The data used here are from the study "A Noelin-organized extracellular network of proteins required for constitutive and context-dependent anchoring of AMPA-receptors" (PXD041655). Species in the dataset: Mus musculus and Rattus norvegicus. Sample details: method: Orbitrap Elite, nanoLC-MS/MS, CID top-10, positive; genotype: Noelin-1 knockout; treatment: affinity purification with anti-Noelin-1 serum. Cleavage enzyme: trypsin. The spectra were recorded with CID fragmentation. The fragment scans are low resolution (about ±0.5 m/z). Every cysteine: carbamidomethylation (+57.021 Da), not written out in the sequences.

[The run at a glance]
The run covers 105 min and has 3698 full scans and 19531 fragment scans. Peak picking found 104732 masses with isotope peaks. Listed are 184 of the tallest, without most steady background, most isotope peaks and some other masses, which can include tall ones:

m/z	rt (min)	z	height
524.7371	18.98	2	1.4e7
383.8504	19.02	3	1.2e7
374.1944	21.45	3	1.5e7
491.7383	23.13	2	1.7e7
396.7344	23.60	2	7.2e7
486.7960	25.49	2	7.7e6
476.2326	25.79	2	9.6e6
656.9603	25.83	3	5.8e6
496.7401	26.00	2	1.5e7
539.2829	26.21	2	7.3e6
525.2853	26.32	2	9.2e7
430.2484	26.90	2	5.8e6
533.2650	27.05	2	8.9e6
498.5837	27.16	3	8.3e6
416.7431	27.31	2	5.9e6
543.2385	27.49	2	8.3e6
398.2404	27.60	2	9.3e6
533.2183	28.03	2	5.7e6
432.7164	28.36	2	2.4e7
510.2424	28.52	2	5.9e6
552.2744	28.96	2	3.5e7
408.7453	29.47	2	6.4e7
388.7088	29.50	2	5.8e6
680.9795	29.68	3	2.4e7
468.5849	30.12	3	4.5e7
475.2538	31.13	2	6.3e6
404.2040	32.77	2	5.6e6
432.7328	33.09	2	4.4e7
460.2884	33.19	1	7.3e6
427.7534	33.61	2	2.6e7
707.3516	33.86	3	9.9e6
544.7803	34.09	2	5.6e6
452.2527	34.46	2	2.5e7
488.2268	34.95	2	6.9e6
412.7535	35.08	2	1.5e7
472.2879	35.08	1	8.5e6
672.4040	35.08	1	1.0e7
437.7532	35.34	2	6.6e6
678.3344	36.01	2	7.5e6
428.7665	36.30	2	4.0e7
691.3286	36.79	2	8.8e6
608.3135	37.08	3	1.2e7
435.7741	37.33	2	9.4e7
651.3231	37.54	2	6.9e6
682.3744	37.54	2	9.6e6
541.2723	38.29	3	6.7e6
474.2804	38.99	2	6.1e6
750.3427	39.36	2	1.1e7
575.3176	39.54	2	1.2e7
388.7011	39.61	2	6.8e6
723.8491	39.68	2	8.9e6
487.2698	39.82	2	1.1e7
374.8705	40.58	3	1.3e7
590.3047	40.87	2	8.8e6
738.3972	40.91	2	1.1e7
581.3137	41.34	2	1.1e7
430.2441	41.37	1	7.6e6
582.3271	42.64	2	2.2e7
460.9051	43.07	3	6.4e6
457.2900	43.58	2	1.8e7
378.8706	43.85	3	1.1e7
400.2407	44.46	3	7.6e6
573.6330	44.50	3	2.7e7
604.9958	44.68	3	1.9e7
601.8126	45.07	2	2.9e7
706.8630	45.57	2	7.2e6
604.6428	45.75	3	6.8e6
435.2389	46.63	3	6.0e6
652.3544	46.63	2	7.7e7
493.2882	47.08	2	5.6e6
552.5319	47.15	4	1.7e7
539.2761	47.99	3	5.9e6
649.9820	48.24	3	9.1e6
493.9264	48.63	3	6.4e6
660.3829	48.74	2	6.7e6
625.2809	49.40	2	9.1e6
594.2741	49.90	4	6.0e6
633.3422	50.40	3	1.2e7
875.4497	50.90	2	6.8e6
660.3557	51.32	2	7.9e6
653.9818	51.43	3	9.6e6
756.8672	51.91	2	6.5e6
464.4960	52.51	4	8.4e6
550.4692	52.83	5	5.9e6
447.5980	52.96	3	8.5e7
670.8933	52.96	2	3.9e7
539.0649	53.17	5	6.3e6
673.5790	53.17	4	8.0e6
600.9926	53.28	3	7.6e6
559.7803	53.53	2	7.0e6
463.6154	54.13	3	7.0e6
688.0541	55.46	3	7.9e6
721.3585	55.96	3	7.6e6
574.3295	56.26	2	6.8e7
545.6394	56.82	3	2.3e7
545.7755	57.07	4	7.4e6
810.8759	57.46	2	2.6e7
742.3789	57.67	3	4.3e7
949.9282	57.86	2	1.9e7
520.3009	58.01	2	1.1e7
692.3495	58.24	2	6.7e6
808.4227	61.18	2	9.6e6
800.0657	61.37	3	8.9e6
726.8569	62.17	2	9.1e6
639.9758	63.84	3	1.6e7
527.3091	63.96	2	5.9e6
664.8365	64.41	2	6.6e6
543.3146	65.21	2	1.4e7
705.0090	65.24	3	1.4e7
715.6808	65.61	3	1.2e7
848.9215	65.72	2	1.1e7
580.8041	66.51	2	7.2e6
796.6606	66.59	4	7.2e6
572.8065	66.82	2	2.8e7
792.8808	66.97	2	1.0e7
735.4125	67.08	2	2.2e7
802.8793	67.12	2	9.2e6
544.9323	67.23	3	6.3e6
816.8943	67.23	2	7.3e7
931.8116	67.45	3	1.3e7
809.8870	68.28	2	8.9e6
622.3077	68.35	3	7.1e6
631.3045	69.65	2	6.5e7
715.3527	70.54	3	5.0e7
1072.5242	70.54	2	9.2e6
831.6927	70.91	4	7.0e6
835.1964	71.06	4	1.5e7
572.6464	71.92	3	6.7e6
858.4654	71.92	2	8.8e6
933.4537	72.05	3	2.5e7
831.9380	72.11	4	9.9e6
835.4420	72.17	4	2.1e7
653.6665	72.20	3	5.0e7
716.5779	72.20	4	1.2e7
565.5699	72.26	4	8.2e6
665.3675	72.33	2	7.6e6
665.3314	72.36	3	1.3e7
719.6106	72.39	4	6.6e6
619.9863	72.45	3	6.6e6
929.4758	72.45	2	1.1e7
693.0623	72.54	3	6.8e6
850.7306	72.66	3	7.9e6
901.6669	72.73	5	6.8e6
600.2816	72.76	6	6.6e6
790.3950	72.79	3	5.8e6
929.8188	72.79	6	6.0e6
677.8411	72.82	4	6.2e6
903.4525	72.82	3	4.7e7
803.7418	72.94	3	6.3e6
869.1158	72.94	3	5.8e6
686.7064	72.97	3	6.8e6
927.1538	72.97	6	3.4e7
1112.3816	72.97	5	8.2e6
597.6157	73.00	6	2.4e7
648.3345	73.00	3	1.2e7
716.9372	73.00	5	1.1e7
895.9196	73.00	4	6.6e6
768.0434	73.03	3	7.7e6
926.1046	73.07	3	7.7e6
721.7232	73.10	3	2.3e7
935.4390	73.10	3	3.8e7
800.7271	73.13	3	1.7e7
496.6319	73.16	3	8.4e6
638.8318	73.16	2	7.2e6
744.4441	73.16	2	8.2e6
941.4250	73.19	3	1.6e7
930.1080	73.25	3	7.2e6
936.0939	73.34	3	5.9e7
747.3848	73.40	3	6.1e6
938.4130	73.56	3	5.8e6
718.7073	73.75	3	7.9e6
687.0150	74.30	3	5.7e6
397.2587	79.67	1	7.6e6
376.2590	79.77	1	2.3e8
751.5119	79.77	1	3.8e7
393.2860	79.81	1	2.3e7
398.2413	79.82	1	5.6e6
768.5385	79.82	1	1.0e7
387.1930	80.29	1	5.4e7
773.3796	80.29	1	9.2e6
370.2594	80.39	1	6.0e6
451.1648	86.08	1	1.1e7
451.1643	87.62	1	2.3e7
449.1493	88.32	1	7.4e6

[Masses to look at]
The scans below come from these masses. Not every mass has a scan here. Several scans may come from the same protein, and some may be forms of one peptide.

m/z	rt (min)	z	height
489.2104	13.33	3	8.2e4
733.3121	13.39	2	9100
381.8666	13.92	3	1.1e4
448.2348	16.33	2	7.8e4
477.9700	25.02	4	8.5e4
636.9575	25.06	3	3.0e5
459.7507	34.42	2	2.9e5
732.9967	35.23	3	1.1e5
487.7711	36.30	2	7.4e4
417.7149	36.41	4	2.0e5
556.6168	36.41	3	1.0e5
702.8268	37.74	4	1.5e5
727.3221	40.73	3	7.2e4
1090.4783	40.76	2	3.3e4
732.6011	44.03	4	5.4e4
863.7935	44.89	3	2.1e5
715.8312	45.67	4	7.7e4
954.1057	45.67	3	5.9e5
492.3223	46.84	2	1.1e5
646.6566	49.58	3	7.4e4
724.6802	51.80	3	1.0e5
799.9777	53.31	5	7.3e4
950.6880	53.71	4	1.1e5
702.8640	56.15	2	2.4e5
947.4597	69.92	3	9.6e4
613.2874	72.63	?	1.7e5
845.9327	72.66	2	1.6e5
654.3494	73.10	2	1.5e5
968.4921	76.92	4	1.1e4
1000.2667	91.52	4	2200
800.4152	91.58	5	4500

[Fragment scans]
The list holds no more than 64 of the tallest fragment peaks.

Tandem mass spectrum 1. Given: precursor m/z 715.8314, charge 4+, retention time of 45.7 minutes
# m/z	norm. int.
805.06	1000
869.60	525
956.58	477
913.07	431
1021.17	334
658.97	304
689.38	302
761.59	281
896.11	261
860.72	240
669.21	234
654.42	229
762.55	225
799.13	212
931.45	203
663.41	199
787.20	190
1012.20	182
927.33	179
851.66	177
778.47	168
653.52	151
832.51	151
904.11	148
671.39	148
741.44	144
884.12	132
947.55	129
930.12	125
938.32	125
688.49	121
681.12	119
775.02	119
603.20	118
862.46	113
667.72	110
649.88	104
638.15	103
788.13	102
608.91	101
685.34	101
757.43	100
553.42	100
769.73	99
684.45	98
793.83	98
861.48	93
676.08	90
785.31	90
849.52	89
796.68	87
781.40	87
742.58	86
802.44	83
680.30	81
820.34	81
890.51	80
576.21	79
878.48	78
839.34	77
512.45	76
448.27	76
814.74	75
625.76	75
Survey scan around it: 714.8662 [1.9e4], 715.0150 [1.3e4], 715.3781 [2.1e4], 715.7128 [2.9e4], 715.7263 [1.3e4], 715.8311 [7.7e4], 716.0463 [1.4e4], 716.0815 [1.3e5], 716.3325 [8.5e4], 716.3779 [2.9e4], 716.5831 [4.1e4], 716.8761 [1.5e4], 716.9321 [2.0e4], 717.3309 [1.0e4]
Fragment matches: y(7) = 862.46, y(13) 2+ = 761.59, y(14) 2+ = 805.06, y(15) 2+ = 869.60, y(16) 2+ = 913.07, y(17) 2+ = 956.58, y(18) 2+ = 1021.17, b(5) = 448.27, b(6) = 576.21, b(7) = 689.38, b(8) = 820.34, b(9)-H2O = 931.45
Top candidate: SSSSVQLMESSESTNTTIEDEDTKVR (prob. 99%)
Source protein: calcium/calmodulin-dependent protein kinase (Camk2a, A0A8I6AKH1, Rattus norvegicus)

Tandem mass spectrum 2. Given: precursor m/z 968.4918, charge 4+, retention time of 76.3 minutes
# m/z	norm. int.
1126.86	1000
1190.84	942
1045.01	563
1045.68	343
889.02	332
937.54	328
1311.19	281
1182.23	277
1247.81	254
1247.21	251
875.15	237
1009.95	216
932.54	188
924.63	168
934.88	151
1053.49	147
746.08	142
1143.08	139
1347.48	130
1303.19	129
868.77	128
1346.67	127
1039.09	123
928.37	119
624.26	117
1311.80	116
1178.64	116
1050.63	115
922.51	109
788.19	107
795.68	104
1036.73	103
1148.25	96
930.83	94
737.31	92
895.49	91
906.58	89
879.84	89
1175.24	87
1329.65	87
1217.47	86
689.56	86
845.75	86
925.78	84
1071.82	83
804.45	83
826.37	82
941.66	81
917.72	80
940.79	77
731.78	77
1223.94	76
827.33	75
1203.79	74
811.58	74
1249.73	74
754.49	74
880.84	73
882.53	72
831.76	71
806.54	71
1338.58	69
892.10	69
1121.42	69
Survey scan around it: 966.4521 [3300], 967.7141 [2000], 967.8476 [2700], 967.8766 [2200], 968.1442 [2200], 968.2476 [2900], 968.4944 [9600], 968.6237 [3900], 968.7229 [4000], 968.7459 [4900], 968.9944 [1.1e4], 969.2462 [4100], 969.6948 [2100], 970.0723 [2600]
Fragment matches: y(17) 2+ = 889.02, y(20) 2+ = 1045.01, y(21) 2+ = 1126.86, y(22) 2+ = 1190.84, y(23) 2+ = 1247.21, y(24) 2+ = 1311.19, y(25) 2+ = 1346.67, b(5) = 624.26, b(6) = 737.31, b(8) = 937.54, b(9) = 1050.63, b(10) = 1178.64, b(11) = 1249.73, b(12) 2+ = 689.56, b(13) 2+ = 746.08, y(9)-H2O = 924.63, y(9)-H2O iso1 = 925.78
Top candidate: VHEEEIAELQAQIQYAQISVEMDVSSKPDLSAALK with an M+1 precursor (prob. 65%); else VHEEEIAELQAQIQYAQ[Deamidated]ISVEMDVSSKPDLSAALK (prob. 5%); else VHEEEIAELQAQ[Deamidated]IQYAQISVEMDVSSKPDLSAALK (prob. 5%); else VHEEEIAELQAQIQ[Deamidated]YAQISVEMDVSSKPDLSAALK (prob. 5%); else something unlisted (prob. 20%)
Source protein: Neurofilament light polypeptide (Nefl, P08551), if the peptide is right

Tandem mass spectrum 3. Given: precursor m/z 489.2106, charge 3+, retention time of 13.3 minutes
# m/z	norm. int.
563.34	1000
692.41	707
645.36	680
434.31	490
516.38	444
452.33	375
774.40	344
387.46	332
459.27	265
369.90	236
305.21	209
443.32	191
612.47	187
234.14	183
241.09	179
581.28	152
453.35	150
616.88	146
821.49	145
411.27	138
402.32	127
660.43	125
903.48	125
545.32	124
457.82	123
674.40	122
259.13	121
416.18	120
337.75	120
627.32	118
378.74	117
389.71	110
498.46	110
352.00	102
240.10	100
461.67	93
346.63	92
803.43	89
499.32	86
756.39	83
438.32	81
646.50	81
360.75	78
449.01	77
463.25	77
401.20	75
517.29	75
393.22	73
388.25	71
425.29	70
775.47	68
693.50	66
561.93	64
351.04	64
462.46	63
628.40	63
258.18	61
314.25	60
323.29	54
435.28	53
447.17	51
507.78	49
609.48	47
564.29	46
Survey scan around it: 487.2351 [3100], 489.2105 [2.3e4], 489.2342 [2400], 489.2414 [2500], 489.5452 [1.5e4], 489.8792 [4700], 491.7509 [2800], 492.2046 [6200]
Fragment matches: y(2) = 234.14, y(3) = 305.21, y(4) = 434.31, y(5) = 563.34, y(6) = 692.41, y(6) 2+ = 346.63, y(7) = 821.49, y(7) 2+ = 411.27, b(2) = 258.18, b(4) = 516.38, b(5) = 645.36, b(5) 2+ = 323.29, b(6) = 774.40, b(7) = 903.48, b(7) 2+ = 452.33, b(9) 2+ = 581.28, b(10) 2+ = 616.88, y(5)-H2O = 545.32, y(6)-H2O = 674.40, y(7)-H2O = 803.43, b(5)-H2O = 627.32, b(6)-H2O = 756.39, b(6)-H2O 2+ = 378.74, b(7)-H2O 2+ = 443.32, b(8)-H2O 2+ = 507.78, b(6) 2+ or b(3) = 387.46, b(11) 2+ or y(11)-H2O 2+ = 660.43, y(4) iso1 = 435.28, b(4) iso1 = 517.29, y(5) iso1 = 564.29, b(5) iso1 = 646.50, y(6) iso1 = 693.50, b(6) iso1 = 775.47
Top candidate: KEEEEEEEEASK (prob. 99%)
Source protein: Alpha-internexin (Ina, P46660)

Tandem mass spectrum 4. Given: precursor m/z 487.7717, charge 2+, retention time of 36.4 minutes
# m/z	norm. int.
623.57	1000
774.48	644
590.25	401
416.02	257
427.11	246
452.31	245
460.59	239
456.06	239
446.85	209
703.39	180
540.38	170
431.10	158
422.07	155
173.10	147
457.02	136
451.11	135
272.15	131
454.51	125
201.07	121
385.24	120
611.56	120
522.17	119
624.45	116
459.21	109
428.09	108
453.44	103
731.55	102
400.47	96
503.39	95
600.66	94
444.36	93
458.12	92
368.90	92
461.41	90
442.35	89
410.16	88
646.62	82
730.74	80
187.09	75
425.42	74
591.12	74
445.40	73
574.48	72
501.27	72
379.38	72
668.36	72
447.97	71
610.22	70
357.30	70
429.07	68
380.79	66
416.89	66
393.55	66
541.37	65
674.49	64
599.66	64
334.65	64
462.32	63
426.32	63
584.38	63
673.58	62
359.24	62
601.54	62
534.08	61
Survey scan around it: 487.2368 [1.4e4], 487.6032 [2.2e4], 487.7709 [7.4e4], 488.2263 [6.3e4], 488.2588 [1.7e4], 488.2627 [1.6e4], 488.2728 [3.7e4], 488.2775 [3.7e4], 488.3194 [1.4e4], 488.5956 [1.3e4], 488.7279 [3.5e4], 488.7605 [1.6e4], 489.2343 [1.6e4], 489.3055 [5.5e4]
Fragment matches: no ion series assigned
Top candidate: unidentified

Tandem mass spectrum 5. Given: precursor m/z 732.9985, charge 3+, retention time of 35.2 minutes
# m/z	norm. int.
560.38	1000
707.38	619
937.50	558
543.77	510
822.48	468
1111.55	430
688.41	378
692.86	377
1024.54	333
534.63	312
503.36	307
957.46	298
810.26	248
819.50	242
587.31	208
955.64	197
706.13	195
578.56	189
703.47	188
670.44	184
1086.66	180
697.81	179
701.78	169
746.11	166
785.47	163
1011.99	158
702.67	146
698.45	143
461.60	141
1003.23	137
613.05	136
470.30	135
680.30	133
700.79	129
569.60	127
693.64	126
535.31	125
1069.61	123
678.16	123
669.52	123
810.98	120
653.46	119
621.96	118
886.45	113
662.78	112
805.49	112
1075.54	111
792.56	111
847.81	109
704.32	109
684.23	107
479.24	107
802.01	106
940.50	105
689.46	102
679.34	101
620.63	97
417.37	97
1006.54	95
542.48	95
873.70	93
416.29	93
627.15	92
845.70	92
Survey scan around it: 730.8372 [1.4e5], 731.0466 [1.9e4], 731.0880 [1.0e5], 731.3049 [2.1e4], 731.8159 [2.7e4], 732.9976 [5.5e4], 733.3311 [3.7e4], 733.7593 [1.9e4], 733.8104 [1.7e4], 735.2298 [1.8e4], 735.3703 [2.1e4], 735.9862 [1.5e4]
Fragment matches: y(3) = 416.29, y(4) = 503.36, y(5) = 560.38, y(6) = 707.38, y(7) = 822.48, y(8) = 937.50, y(9) = 1024.54, y(10) = 1111.55, b(5) = 670.44, b(6) = 785.47, b(7) = 886.45, b(8) = 957.46, b(8) 2+ = 479.24, b(9) 2+ = 543.77, b(10) 2+ = 587.31, b(12) 2+ = 688.41, b(13) 2+ = 746.11, b(15) 2+ = 847.81, b(17) 2+ = 955.64, b(18) 2+ = 1011.99, y(7)-NH3 = 805.49, b(8)-NH3 = 940.50, b(14) 2+ or y(15)-H2O 2+ = 819.50
Top candidate: QREQQDTAESSDDFGSQLR (prob. 99%)
Source protein: Protein bassoon (Bsn, O88737)

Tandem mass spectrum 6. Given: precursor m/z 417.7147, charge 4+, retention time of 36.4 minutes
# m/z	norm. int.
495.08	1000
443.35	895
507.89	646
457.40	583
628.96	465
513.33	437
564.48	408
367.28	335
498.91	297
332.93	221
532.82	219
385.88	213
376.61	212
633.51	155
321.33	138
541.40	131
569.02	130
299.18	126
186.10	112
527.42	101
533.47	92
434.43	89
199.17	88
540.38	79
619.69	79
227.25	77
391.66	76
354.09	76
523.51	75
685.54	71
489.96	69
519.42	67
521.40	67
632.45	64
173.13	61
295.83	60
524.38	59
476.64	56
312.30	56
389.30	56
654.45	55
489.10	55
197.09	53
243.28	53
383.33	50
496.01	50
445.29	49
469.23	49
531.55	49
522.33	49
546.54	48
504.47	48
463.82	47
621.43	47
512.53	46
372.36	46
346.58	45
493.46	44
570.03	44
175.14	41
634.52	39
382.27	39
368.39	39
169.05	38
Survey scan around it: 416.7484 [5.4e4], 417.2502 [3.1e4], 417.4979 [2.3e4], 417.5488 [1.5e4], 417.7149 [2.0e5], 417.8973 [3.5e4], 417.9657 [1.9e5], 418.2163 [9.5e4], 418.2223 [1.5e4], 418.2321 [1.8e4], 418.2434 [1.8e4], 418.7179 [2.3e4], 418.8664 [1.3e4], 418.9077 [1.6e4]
Fragment matches: y(1) = 175.14, y(6) 2+ = 321.33, y(7) 2+ = 385.88, y(8) 2+ = 443.35, y(9) 2+ = 507.89, y(10) 2+ = 564.48, y(11) 2+ = 628.96, y(12) 3+ = 457.40, y(13) 3+ = 495.08, b(2) = 186.10, b(3) = 299.18, b(5) = 541.40, b(6) = 654.45, y(8)-H2O 2+ = 434.43, y(10) 3+ or y(7)-H2O 2+ = 376.61, y(9)-H2O 2+ or b(14) 3+ = 498.91
Top candidate: ANLIELEDEGHSGKR (prob. 99%)
Source protein: Kinase D-interacting substrate of 220 kDa (Kidins220, E9Q9B7)

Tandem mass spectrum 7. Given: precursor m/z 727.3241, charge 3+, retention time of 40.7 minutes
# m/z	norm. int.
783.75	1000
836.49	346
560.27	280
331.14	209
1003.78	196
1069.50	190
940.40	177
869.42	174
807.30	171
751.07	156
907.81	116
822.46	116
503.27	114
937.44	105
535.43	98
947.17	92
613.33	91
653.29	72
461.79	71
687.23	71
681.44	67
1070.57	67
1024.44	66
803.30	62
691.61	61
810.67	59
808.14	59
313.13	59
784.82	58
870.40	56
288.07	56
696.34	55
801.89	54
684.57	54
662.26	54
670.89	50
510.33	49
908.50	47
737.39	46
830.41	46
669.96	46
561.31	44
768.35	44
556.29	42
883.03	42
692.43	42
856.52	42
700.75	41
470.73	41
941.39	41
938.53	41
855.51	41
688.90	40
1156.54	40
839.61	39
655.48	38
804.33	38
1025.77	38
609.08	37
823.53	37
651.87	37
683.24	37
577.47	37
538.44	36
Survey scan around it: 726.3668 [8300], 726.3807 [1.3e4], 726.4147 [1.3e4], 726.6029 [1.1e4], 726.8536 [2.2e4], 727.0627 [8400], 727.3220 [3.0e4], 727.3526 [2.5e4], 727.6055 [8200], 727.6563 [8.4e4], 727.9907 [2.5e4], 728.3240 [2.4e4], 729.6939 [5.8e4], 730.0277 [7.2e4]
Compared with scan 5, the neutral mass is about 17.02 Da lighter. The peaks in common include that scan's y(4), y(5), y(7), y(8) and y(9). Moved by the same mass, divided by the ion's charge: that scan's b(5) to 653.29, b(6) to 768.35, b(7) to 869.42, b(8) to 940.40, b(8) 2+ to 470.73.
Fragment matches: y(4) = 503.27, y(5) = 560.27, y(7) = 822.46, y(8) = 937.44, y(9) = 1024.44, y(10) 2+ = 556.29, b(5) = 653.29, b(6) = 768.35, b(7) = 869.42, b(8) = 940.40, b(8) 2+ = 470.73, b(9) = 1069.50, b(9) 2+ = 535.43, b(10) = 1156.54, b(13) 2+ = 737.39, b(16) 2+ = 883.03, b(17) 2+ = 947.17, b(18) 2+ = 1003.78, b(11)-H2O 2+ = 613.33, y(5) iso1 = 561.31, y(7) iso1 = 823.53, b(7) iso1 = 870.40, y(8) iso1 = 938.53, b(8) iso1 = 941.39, b(9) iso1 = 1070.57
Top candidate: [Gln->pyro-Glu]-QREQQDTAESSDDFGSQLR (prob. 99%)
Source protein: Protein bassoon (Bsn, O88737)

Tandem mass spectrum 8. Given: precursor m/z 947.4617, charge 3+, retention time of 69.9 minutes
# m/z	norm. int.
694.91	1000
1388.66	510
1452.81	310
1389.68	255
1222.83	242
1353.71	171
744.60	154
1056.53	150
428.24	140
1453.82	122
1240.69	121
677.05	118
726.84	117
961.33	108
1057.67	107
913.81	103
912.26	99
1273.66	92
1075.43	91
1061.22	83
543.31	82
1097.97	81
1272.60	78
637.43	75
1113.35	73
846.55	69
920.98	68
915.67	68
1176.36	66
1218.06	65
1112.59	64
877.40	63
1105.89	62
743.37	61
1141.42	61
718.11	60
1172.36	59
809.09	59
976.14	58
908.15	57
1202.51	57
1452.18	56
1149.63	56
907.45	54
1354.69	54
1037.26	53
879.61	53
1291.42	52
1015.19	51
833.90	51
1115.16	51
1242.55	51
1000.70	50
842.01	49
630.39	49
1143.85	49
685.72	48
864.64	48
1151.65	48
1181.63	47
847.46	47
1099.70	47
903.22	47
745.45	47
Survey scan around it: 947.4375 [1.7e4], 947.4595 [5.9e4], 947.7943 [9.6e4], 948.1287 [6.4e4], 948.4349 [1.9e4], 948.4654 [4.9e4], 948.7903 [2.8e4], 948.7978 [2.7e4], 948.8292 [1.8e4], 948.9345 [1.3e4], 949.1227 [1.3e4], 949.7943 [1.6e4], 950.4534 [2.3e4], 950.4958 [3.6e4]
Fragment matches: y(4) = 428.24, y(5) = 543.31, y(6) = 630.39, y(7) = 743.37, y(9) = 915.67, y(10) = 1075.43, y(13) = 1388.66, y(13) 2+ = 694.91, y(14) 2+ = 744.60, y(22) 2+ = 1115.16, y(23) 2+ = 1172.36, y(24) 2+ = 1222.83, b(11) = 1112.59, b(13) = 1240.69, b(14) = 1353.71, b(15) = 1452.81, b(15) 2+ = 726.84, b(23) 2+ = 1149.63, y(12)-H2O = 1273.66, b(14) iso1 = 1354.69, y(13) iso1 = 1389.68, b(15) iso1 = 1453.82
Top candidate: [Gln->pyro-Glu]-QVSVTNDGSQLGALVPSECGDLSDPALK (prob. 99%)
Source protein: IQ motif and SEC7 domain-containing protein 1 (Iqsec1, Q8R0S2)

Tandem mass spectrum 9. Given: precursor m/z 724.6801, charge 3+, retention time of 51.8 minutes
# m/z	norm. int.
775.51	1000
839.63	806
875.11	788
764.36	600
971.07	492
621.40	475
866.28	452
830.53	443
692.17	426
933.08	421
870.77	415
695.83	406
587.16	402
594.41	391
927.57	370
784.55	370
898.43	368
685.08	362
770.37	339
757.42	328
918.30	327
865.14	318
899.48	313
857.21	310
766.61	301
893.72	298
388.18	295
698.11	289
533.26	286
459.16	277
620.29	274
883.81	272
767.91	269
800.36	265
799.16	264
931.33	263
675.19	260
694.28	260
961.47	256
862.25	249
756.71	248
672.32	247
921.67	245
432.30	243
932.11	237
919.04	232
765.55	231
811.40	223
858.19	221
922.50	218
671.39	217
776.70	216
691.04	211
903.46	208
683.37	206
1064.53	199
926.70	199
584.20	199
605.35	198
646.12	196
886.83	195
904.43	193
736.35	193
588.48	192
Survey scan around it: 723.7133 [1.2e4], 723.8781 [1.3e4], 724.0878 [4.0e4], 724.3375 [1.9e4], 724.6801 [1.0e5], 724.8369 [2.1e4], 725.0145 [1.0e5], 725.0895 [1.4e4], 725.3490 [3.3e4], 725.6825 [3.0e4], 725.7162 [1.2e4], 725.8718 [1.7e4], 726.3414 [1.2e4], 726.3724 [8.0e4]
Fragment matches: y(4) = 432.30, y(5) = 533.26, y(6) = 620.29, y(8) = 764.36, y(14) 2+ = 675.19, y(16) 2+ = 784.55, y(18) 2+ = 883.81, b(5) = 605.35, b(6) = 736.35, b(9) = 1064.53, b(17) 2+ = 870.77, b(18) 2+ = 927.57, b(19) 2+ = 971.07, b(3)-H2O = 388.18, b(4)-H2O = 459.16, y(8) iso1 = 765.55
Top candidate: EYIAQMSQLEGGTGSSTISGR (prob. 99%)
Source protein: Kinase D-interacting substrate of 220 kDa (Kidins220, E9Q9B7)

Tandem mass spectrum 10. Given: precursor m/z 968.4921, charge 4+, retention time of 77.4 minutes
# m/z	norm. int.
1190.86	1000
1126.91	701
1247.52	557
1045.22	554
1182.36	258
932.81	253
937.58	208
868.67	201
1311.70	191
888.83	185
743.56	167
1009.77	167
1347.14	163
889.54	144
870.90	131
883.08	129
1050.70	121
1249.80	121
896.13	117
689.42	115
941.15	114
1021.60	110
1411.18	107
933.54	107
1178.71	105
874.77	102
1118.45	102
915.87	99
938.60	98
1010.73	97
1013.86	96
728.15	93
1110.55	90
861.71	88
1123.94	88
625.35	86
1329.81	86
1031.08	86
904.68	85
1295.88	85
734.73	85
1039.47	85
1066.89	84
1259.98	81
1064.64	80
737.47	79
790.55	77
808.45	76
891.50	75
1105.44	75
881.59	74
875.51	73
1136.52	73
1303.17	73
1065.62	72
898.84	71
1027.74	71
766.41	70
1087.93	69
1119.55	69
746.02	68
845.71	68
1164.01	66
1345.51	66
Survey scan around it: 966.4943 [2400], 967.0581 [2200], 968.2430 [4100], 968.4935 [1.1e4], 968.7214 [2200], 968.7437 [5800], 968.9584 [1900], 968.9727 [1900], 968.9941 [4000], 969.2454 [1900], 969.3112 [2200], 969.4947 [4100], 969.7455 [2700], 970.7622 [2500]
Fragment matches: y(16) 2+ = 845.71, y(20) 2+ = 1045.22, y(22) 2+ = 1190.86, y(23) 2+ = 1247.52, y(24) 2+ = 1311.70, y(25) 3+ = 898.84, b(6) = 737.47, b(7) = 808.45, b(8) = 937.58, b(9) = 1050.70, b(10) = 1178.71, b(11) = 1249.80, b(12) 2+ = 689.42, b(15) 2+ = 891.50, b(7)-H2O = 790.55, b(8) iso1 = 938.60
Top candidate: VHEEEIAELQAQIQYAQ[Deamidated]ISVEMDVSSKPDLSAALK (prob. 45%); else VHEEEIAELQAQIQ[Deamidated]YAQISVEMDVSSKPDLSAALK (prob. 15%); else VHEEEIAELQAQIQYAQISVEMDVSSKPDLSAALK with an M+1 precursor (prob. 5%); else something unlisted (prob. 35%)
Source protein: Neurofilament light polypeptide (Nefl, P08551), if the peptide is right

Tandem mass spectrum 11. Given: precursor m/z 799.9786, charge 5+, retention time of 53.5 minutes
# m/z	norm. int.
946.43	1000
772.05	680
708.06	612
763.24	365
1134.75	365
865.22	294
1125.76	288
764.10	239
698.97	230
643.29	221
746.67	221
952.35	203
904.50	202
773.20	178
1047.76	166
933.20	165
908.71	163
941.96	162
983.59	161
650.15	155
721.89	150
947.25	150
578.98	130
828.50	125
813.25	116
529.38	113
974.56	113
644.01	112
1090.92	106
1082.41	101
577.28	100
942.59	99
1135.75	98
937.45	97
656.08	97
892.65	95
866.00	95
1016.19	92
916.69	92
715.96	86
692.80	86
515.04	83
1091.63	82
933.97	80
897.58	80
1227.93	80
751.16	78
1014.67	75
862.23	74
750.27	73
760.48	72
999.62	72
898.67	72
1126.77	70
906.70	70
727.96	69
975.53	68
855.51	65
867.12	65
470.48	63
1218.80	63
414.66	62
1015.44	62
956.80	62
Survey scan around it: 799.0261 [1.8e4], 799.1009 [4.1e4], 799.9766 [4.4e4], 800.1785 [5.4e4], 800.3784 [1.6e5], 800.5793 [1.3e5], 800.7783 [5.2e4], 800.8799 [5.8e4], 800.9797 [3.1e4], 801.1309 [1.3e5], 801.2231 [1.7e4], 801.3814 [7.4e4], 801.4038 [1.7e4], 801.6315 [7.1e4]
Fragment matches: y(7) = 828.50, y(7) 2+ = 414.66, y(9) 2+ = 529.38, y(10) 2+ = 578.98, y(12) 2+ = 708.06, y(13) 2+ = 772.05, y(15) 2+ = 908.71, y(17) 2+ = 1016.19, b(16) 2+ = 897.58, b(17) 2+ = 933.20, b(18) 2+ = 983.59, b(19) 2+ = 1047.76, b(20) 2+ = 1090.92, b(21) 2+ = 1134.75, b(21)-H2O 2+ = 1125.76, b(22)-H2O 2+ = 1218.80
Top candidate: TLDWDKQGSTAVHPQEATQSSWQEEVTQGPHSFQR (prob. 90%)
Source protein: Ankyrin-1 (Ank1, Q02357)

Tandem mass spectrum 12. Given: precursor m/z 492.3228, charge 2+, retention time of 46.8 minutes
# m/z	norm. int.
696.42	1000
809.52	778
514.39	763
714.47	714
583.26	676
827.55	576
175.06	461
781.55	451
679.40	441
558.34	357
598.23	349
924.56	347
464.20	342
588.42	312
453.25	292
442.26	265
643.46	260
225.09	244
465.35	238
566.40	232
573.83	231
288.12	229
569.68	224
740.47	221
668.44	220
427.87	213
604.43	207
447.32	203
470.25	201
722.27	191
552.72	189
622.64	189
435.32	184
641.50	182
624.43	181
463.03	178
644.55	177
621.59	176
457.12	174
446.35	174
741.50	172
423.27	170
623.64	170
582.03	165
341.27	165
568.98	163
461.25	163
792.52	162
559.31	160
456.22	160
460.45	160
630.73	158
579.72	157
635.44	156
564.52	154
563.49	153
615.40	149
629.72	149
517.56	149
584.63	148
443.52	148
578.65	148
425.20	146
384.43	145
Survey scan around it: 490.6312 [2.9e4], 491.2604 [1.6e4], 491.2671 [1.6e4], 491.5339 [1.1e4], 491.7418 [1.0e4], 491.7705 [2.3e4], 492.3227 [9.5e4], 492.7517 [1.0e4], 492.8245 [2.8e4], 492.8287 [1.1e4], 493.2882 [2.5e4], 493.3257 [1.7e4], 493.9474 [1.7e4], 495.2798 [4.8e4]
Fragment matches: y(1) = 175.06, y(2) = 288.12, y(4) = 514.39, y(5) = 643.46, y(6) = 714.47, y(7) = 827.55, b(3) = 341.27, b(4) = 470.25, b(5) = 583.26, b(6) = 696.42, b(7) = 809.52, b(4)-NH3 = 453.25, b(6)-NH3 = 679.40, b(7)-NH3 = 792.52
Top candidate: RLAELLLR (prob. 99%)
Source protein: Kinase D-interacting substrate of 220 kDa (Kidins220, E9Q9B7)

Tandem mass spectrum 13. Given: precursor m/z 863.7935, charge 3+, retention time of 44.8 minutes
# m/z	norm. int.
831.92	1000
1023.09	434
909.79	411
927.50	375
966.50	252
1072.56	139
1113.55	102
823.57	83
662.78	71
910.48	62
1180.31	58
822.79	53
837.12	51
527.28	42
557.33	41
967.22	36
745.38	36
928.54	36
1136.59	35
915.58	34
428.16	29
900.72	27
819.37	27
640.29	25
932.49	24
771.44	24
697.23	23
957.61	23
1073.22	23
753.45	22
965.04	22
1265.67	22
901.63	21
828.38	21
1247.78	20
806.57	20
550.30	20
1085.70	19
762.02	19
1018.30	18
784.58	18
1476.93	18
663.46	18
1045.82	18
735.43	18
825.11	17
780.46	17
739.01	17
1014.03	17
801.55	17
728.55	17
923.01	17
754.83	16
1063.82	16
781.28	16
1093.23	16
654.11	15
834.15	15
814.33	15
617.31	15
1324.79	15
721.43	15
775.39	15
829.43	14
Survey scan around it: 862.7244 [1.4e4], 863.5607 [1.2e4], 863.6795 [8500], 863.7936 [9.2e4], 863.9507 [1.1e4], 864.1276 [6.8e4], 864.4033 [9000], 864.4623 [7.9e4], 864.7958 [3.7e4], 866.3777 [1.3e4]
Fragment matches: y(6) = 745.38, y(8) = 915.58, y(10) = 1113.55, y(10) 2+ = 557.33, y(12) 2+ = 662.78, y(16) 2+ = 831.92, y(17) 2+ = 909.79, y(18) 2+ = 966.50, y(19) 2+ = 1023.09, y(20) 2+ = 1072.56, y(21) 2+ = 1136.59, y(22) 2+ = 1180.31, b(7) = 771.44, b(8) = 927.50, b(12) = 1265.67, y(18)-H2O 2+ = 957.61, b(4)-H2O = 428.16, b(5)-H2O = 527.28, b(6)-H2O = 640.29, b(7)-H2O = 753.45, b(8) iso1 = 928.54
Top candidate: ETSQVILRPGPSPNPTAVQNENLK (prob. 99%)
Source protein: Kinase D-interacting substrate of 220 kDa (Kidins220, E9Q9B7)

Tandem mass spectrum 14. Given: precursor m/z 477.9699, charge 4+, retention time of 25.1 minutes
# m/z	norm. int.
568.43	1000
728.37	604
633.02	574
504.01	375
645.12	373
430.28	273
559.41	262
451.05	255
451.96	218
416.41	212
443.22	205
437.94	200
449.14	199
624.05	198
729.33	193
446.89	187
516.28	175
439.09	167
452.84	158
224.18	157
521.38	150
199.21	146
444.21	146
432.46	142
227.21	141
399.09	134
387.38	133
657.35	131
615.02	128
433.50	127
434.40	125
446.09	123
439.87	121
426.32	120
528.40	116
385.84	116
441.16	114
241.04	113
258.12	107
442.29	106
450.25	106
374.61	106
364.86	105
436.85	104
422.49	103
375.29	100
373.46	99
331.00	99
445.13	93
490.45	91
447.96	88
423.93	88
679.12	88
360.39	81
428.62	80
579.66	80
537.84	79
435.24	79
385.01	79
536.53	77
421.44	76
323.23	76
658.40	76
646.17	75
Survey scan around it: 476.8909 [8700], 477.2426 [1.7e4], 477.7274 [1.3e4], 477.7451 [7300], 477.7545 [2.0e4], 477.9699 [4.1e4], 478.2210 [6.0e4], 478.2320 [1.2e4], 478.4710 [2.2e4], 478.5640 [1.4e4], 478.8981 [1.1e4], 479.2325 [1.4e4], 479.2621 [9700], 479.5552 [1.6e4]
Relative to scan 3, this peptide measures about 443.24 Da heavier. Recurring here: that scan's b(2), b(4), b(5) and b(5) 2+. Moved by the same mass, divided by the ion's charge: scan 3's y(6) 2+ to 568.43 (y(10) 2+ here), y(7) 2+ to 633.02 (y(11) 2+ here).
Fragment matches: y(9) 2+ = 504.01, y(10) 2+ = 568.43, y(11) 2+ = 633.02, b(2) = 258.12, b(4) = 516.28, b(5) = 645.12, b(5) 2+ = 323.23, b(5) iso1 = 646.17
Top candidate: KEEEEEEEEASKEVSK (prob. 99%)
Source protein: Alpha-internexin (Ina, P46660)

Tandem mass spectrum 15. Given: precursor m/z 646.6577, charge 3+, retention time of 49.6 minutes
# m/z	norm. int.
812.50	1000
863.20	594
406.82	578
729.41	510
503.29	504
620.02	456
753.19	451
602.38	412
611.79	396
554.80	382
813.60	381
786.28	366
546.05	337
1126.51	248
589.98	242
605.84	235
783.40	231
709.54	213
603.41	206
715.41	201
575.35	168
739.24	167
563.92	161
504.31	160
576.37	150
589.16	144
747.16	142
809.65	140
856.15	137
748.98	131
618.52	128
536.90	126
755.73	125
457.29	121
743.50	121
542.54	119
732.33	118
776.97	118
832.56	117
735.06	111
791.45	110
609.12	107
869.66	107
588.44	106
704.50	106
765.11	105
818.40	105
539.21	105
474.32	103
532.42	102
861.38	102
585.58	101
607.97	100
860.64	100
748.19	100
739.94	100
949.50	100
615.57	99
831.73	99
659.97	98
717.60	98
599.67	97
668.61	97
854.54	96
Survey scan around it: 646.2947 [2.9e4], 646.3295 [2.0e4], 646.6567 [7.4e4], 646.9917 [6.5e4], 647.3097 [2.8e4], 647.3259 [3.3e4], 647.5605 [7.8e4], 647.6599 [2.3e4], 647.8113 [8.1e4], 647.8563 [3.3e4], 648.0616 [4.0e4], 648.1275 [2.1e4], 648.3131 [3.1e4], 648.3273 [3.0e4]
Fragment matches: y(4) = 503.29, y(5) = 602.38, y(6) = 715.41, y(7) = 812.50, y(7) 2+ = 406.82, y(8) 2+ = 457.29, y(14) 2+ = 783.40, y(15) 2+ = 863.20, b(10) = 1126.51, b(10) 2+ = 563.92, b(10)-H2O 2+ = 554.80, b(12)-H2O 2+ = 659.97, b(13)-H2O 2+ = 709.54, y(4) iso1 = 504.31, y(5) iso1 = 603.41, y(7) iso1 = 813.60
Top candidate: VNCSDKYGTTPLVWAAR (prob. 99%)
Source protein: Kinase D-interacting substrate of 220 kDa (Kidins220, E9Q9B7)

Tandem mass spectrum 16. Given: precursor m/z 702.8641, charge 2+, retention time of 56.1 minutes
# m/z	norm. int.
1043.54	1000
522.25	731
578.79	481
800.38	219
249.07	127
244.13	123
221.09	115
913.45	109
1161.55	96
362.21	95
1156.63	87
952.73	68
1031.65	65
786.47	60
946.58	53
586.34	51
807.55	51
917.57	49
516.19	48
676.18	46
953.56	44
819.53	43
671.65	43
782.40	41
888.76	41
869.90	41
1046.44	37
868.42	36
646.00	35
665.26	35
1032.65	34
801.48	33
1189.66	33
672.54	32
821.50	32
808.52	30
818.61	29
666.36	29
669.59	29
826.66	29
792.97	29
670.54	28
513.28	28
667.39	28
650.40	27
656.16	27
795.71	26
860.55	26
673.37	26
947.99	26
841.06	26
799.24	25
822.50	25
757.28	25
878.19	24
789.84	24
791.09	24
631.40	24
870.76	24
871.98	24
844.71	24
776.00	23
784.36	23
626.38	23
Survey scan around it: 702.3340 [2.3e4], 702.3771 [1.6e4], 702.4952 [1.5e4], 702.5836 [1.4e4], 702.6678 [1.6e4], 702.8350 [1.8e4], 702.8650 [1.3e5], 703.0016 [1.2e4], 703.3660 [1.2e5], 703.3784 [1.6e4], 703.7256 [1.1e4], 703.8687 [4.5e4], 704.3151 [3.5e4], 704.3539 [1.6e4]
Fragment matches: y(2) = 244.13, y(5) = 586.34, y(7) = 786.47, y(8) = 946.58, y(9) = 1043.54, y(9) 2+ = 522.25, y(10) = 1156.63, y(10) 2+ = 578.79, b(2) = 249.07, b(3) = 362.21, b(7) = 819.53, b(10) = 1161.55, a(2) = 221.09
Top candidate: TFLPCTVNLDPK (prob. 99%)
Source protein: Kinase D-interacting substrate of 220 kDa (Kidins220, E9Q9B7)

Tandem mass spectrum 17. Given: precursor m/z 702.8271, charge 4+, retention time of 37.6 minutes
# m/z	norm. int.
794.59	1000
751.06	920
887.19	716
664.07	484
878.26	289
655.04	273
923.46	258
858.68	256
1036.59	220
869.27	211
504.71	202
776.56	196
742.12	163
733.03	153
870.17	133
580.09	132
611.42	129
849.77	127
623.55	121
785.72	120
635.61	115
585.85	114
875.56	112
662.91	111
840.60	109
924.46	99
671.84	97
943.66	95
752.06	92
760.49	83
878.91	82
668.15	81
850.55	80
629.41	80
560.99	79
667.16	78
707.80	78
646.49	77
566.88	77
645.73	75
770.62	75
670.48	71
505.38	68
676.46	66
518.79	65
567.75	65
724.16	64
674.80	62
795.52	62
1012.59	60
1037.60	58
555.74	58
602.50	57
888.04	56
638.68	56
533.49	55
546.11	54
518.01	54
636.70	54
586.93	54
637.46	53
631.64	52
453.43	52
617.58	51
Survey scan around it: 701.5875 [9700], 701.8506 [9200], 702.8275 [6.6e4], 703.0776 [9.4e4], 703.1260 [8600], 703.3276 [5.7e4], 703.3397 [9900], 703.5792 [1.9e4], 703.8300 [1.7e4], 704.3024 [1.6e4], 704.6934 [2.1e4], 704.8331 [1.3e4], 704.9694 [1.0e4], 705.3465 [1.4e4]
Fragment matches: y(7) = 875.56, y(8) = 1012.59, y(11) 2+ = 635.61, y(12) 2+ = 664.07, y(14) 2+ = 751.06, y(15) 2+ = 794.59, y(16) 2+ = 858.68, y(17) 2+ = 887.19, y(18) 2+ = 943.66, b(7) = 760.49, b(8) = 923.46, b(9) = 1036.59, b(11) 2+ = 611.42, b(12) 2+ = 655.04, b(14)-H2O 2+ = 733.03, b(14) 2+ or y(14)-H2O 2+ = 742.12, b(8) iso1 = 924.46, b(9) iso1 = 1037.60
Top candidate: SSPHSTYYIGQSSSGGSIHSNLEQER (prob. 99%)
Source protein: Kinase D-interacting substrate of 220 kDa (Kidins220, E9Q9B7)

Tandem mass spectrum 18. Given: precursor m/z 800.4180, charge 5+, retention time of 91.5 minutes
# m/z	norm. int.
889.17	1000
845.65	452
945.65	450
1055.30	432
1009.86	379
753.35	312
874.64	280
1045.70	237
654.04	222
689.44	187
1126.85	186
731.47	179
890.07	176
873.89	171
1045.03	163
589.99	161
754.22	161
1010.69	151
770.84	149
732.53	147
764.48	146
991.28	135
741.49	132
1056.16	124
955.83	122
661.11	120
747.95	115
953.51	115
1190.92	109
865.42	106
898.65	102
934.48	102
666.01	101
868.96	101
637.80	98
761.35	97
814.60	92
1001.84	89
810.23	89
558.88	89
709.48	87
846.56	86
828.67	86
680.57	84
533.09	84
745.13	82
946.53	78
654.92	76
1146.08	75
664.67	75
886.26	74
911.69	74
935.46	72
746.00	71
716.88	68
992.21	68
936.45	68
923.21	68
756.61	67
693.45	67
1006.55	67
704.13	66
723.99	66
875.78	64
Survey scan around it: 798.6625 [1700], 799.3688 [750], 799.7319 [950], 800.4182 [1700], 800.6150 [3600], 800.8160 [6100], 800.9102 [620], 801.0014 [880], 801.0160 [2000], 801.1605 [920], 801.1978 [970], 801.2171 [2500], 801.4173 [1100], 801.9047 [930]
Fragment matches: y(8) = 814.60, y(11) 2+ = 558.88, y(13) 2+ = 666.01, y(14) 2+ = 731.47, y(16) 2+ = 845.65, y(17) 2+ = 889.17, y(18) 2+ = 945.65, y(19) 2+ = 1009.86, y(20) 2+ = 1045.03, y(21) 2+ = 1126.85, y(22) 2+ = 1190.92, b(7) = 865.42, b(10) 2+ = 589.99, b(11) 2+ = 654.04, b(12) 2+ = 689.44, b(13) 2+ = 753.35, b(17) 2+ = 991.28, b(18) 2+ = 1055.30, b(20)-H2O 2+ = 1146.08
Top candidate: KVHEEEIAELQAQIQYAQISVEMDVSSKPDLSAALK (prob. 99%)
Source protein: Neurofilament light polypeptide (Nefl, P08551)

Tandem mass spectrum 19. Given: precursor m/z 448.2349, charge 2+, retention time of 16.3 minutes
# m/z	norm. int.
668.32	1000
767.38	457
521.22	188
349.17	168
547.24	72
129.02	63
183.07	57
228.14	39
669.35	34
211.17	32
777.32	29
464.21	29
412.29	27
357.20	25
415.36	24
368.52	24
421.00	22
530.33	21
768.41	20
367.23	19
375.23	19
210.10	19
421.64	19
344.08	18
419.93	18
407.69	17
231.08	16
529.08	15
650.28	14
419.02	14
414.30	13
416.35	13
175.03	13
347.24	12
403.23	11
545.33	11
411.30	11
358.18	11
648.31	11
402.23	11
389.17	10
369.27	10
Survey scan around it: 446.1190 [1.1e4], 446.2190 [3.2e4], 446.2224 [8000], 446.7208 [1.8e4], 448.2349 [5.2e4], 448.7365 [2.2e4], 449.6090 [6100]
Fragment matches: y(3) = 349.17, y(4) = 464.21, y(5) = 521.22, y(6) = 668.32, y(7) = 767.38, b(2) = 228.14, b(5) = 547.24, b(2)-NH3 = 211.17, b(3)-H2O = 357.20, b(4)-NH3 = 415.36, b(5)-NH3 = 530.33, y(6) iso1 = 669.35, y(7) iso1 = 768.41
Top candidate: KVFGDSSR (prob. 99%)
Source protein: Alpha-internexin (Ina, P46660)

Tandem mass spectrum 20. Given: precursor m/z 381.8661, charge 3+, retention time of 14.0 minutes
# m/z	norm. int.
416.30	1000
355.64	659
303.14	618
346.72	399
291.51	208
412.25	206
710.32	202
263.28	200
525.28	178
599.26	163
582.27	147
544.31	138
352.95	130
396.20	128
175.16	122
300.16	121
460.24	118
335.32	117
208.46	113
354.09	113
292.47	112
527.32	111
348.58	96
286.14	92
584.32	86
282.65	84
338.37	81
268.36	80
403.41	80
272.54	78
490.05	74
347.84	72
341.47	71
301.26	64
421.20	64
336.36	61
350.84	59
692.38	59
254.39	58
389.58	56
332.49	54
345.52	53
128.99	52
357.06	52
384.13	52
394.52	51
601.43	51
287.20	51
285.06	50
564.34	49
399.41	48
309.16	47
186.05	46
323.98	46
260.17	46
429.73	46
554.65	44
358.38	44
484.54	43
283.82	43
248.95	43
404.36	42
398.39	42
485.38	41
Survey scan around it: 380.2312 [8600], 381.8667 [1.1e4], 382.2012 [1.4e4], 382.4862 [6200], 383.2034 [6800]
Fragment matches: y(1) = 175.16, y(2) = 303.14, y(3) = 416.30, y(4) = 544.31, y(5) = 601.43, y(7) 2+ = 429.73, b(2) = 286.14, y(4)-NH3 = 527.32, y(5)-NH3 = 584.32, b(3)-H2O = 396.20, b(4)-H2O = 525.28, b(4)-H2O 2+ = 263.28, b(5)-H2O = 582.27, b(6)-H2O = 710.32, b(6)-H2O 2+ = 355.64, b(7)-H2O 2+ = 412.25
Top candidate: ERQEGQLQR (prob. 98%)
Source protein: Coiled-coil domain-containing protein 177 (Ccdc177, Q3UHB8)

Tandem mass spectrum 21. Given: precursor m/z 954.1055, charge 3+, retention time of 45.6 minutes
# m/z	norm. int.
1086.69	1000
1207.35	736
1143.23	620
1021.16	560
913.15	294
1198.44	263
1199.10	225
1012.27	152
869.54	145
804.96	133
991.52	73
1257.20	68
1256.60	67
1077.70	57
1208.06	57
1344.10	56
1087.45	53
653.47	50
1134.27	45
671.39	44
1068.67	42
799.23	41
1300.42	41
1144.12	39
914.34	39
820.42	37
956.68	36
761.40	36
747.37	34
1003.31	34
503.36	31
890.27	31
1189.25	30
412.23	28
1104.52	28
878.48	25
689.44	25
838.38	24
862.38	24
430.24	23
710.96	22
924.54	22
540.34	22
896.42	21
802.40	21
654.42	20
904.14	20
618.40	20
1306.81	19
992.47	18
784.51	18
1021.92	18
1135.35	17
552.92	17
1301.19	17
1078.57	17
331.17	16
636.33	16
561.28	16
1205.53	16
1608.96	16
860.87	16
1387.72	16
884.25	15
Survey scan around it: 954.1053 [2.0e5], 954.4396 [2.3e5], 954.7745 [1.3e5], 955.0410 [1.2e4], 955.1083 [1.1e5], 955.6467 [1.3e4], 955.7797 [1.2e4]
Same neutral mass as scan 1, at another charge and at about the same time. The peaks in common include that scan's b(8), y(7), y(13) 2+, y(14) 2+, y(15) 2+, y(16) 2+, y(17) 2+ and y(18) 2+.
Fragment matches: y(4) = 503.36, y(6) = 747.37, y(7) = 862.38, y(8) = 991.52, y(9) = 1104.52, y(12) 2+ = 710.96, y(13) 2+ = 761.40, y(14) 2+ = 804.96, y(15) 2+ = 869.54, y(16) 2+ = 913.15, y(17) 2+ = 956.68, y(18) 2+ = 1021.16, y(19) 2+ = 1086.69, y(20) 2+ = 1143.23, y(21) 2+ = 1207.35, y(22) 2+ = 1256.60, y(23) 2+ = 1300.42, b(7) = 689.44, b(8) = 820.42, b(5)-H2O = 430.24, b(7)-H2O = 671.39, b(8)-H2O = 802.40, y(18)-H2O 2+ or y(18)-NH3 2+ = 1012.27, y(21)-H2O 2+ or y(21)-NH3 2+ = 1198.44, y(8) iso1 = 992.47
Top candidate: SSSSVQLMESSESTNTTIEDEDTKVR (prob. 99%)
Source protein: calcium/calmodulin-dependent protein kinase (Camk2a, A0A8I6AKH1, Rattus norvegicus)

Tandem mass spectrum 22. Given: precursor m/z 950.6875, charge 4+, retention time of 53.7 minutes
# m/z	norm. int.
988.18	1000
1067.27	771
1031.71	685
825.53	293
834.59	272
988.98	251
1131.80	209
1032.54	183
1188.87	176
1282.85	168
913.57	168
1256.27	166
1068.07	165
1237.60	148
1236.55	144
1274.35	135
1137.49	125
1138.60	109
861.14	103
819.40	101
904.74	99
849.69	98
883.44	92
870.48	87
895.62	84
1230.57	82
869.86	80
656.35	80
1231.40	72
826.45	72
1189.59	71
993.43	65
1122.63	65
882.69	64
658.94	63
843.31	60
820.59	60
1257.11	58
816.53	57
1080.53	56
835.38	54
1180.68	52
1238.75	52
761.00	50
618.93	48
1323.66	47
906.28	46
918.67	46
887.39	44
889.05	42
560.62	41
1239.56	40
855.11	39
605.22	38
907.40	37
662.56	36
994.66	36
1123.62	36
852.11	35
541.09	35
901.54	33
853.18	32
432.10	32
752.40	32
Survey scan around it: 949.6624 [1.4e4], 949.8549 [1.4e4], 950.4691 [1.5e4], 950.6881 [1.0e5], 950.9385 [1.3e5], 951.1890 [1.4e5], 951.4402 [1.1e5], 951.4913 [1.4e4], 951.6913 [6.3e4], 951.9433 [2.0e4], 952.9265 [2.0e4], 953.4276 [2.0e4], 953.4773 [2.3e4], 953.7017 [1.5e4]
Fragment matches: y(18) 2+ = 988.18, y(20) 2+ = 1067.27, y(21) 2+ = 1131.80, y(22) 2+ = 1188.87, y(24) 2+ = 1282.85, b(6) = 656.35, b(7) = 819.40, b(8) = 906.28, b(9) = 993.43, b(11) = 1137.49, b(12) = 1236.55, b(12) 2+ = 618.93, b(13) = 1323.66, b(16) 2+ = 834.59, b(17) 2+ = 869.86, b(18) 2+ = 913.57, y(15) 2+ or b(16)-H2O 2+ = 825.53, y(19) 2+ or b(29) 3+ = 1031.71, b(7) iso1 = 820.59, b(11) iso1 = 1138.60
Top candidate: RGDVIDYSSSGVSTNEASPLDPITEEDEKSDQSGSK (prob. 50%); else RGDVLDYSSSGVSTNEASPLDPITEEDEKSDQSGSK (prob. 50%)
I/L variants: identical fragment masses.
Source protein: Kinase D-interacting substrate of 220 kDa (Kidins220, E9Q9B7)

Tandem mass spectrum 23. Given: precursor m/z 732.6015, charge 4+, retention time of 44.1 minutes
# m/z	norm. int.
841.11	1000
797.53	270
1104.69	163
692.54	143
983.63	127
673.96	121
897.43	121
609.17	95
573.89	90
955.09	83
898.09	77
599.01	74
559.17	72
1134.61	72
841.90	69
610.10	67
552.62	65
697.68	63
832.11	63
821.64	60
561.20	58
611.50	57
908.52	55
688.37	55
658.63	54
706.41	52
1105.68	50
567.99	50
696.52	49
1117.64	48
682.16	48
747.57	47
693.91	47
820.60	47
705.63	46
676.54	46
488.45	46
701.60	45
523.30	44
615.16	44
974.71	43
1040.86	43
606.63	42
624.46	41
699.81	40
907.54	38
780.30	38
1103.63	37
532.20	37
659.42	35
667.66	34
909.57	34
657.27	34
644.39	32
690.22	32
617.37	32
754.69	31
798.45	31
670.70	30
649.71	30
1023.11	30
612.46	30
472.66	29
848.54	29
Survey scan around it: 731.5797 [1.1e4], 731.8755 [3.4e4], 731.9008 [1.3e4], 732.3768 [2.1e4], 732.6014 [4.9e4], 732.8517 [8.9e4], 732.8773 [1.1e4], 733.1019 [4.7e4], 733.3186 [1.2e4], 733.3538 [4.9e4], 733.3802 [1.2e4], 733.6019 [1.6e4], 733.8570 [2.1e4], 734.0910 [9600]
Fragment matches: y(10) 2+ = 573.89, y(11) 2+ = 609.17, y(12) 2+ = 673.96, y(14) 2+ = 797.53, y(15) 2+ = 841.11, y(16) 2+ = 897.43, y(17) 2+ = 955.09, y(18) 2+ = 983.63, b(4) = 488.45, b(6) = 676.54, b(7) = 747.57, b(8) = 848.54, b(11) = 1134.61
Top candidate: KFLVTSATNGDISCSEATGVQEDADRR (prob. 99%)
Source protein: Kinase D-interacting substrate of 220 kDa (Kidins220, E9Q9B7)

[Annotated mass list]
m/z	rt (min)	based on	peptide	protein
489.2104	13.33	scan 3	KEEEEEEEEASK	Ina
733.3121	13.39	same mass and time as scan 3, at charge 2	KEEEEEEEEASK	Ina
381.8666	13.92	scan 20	ERQEGQLQR	Ccdc177
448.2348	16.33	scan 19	KVFGDSSR	Ina
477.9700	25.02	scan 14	KEEEEEEEEASKEVSK	Ina
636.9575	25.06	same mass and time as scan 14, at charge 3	KEEEEEEEEASKEVSK	Ina
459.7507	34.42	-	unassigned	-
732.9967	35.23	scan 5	QREQQDTAESSDDFGSQLR	Bsn
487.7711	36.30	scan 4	unassigned	-
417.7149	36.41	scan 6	ANLIELEDEGHSGKR	Kidins220
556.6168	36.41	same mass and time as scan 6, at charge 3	ANLIELEDEGHSGKR	Kidins220
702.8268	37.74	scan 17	SSPHSTYYIGQSSSGGSIHSNLEQER	Kidins220
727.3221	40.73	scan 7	[Gln->pyro-Glu]-QREQQDTAESSDDFGSQLR	Bsn
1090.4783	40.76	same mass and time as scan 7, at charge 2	[Gln->pyro-Glu]-QREQQDTAESSDDFGSQLR	Bsn
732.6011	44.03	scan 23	KFLVTSATNGDISCSEATGVQEDADRR	Kidins220
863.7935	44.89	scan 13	ETSQVILRPGPSPNPTAVQNENLK	Kidins220
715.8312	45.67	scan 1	SSSSVQLMESSESTNTTIEDEDTKVR	Camk2a
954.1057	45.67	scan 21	SSSSVQLMESSESTNTTIEDEDTKVR	Camk2a
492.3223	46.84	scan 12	RLAELLLR	Kidins220
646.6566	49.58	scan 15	VNCSDKYGTTPLVWAAR	Kidins220
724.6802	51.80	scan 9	EYIAQMSQLEGGTGSSTISGR	Kidins220
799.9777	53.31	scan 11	TLDWDKQGSTAVHPQEATQSSWQEEVTQGPHSFQR	Ank1
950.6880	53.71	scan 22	RGDVIDYSSSGVSTNEASPLDPITEEDEKSDQSGSK (I or L uncertain)	Kidins220
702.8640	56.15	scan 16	TFLPCTVNLDPK	Kidins220
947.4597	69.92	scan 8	[Gln->pyro-Glu]-QVSVTNDGSQLGALVPSECGDLSDPALK	Iqsec1
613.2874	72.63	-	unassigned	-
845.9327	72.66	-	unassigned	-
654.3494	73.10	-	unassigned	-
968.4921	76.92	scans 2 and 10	VHEEEIAELQAQIQYAQISVEMDVSSKPDLSAALK with an M+1 precursor (uncertain)	Nefl, if the peptide is right
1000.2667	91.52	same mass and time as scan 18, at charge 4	KVHEEEIAELQAQIQYAQISVEMDVSSKPDLSAALK	Nefl
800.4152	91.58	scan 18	KVHEEEIAELQAQIQYAQISVEMDVSSKPDLSAALK	Nefl

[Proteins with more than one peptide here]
- Scans 3, 14 and 19: 3 peptides of Alpha-internexin (Ina, P46660). These scans cover residues 17-24 and 448-463 of its 501 residues.
- Scans 6, 9, 12, 13, 15, 16, 17, 22 and 23: 9 peptides of Kinase D-interacting substrate of 220 kDa (Kidins220, E9Q9B7). These scans cover residues 163-179, 382-389, 854-880, 1046-1057, 1412-1458, 1477-1512, 1635-1649 and 1730-1753 of its 1793 residues.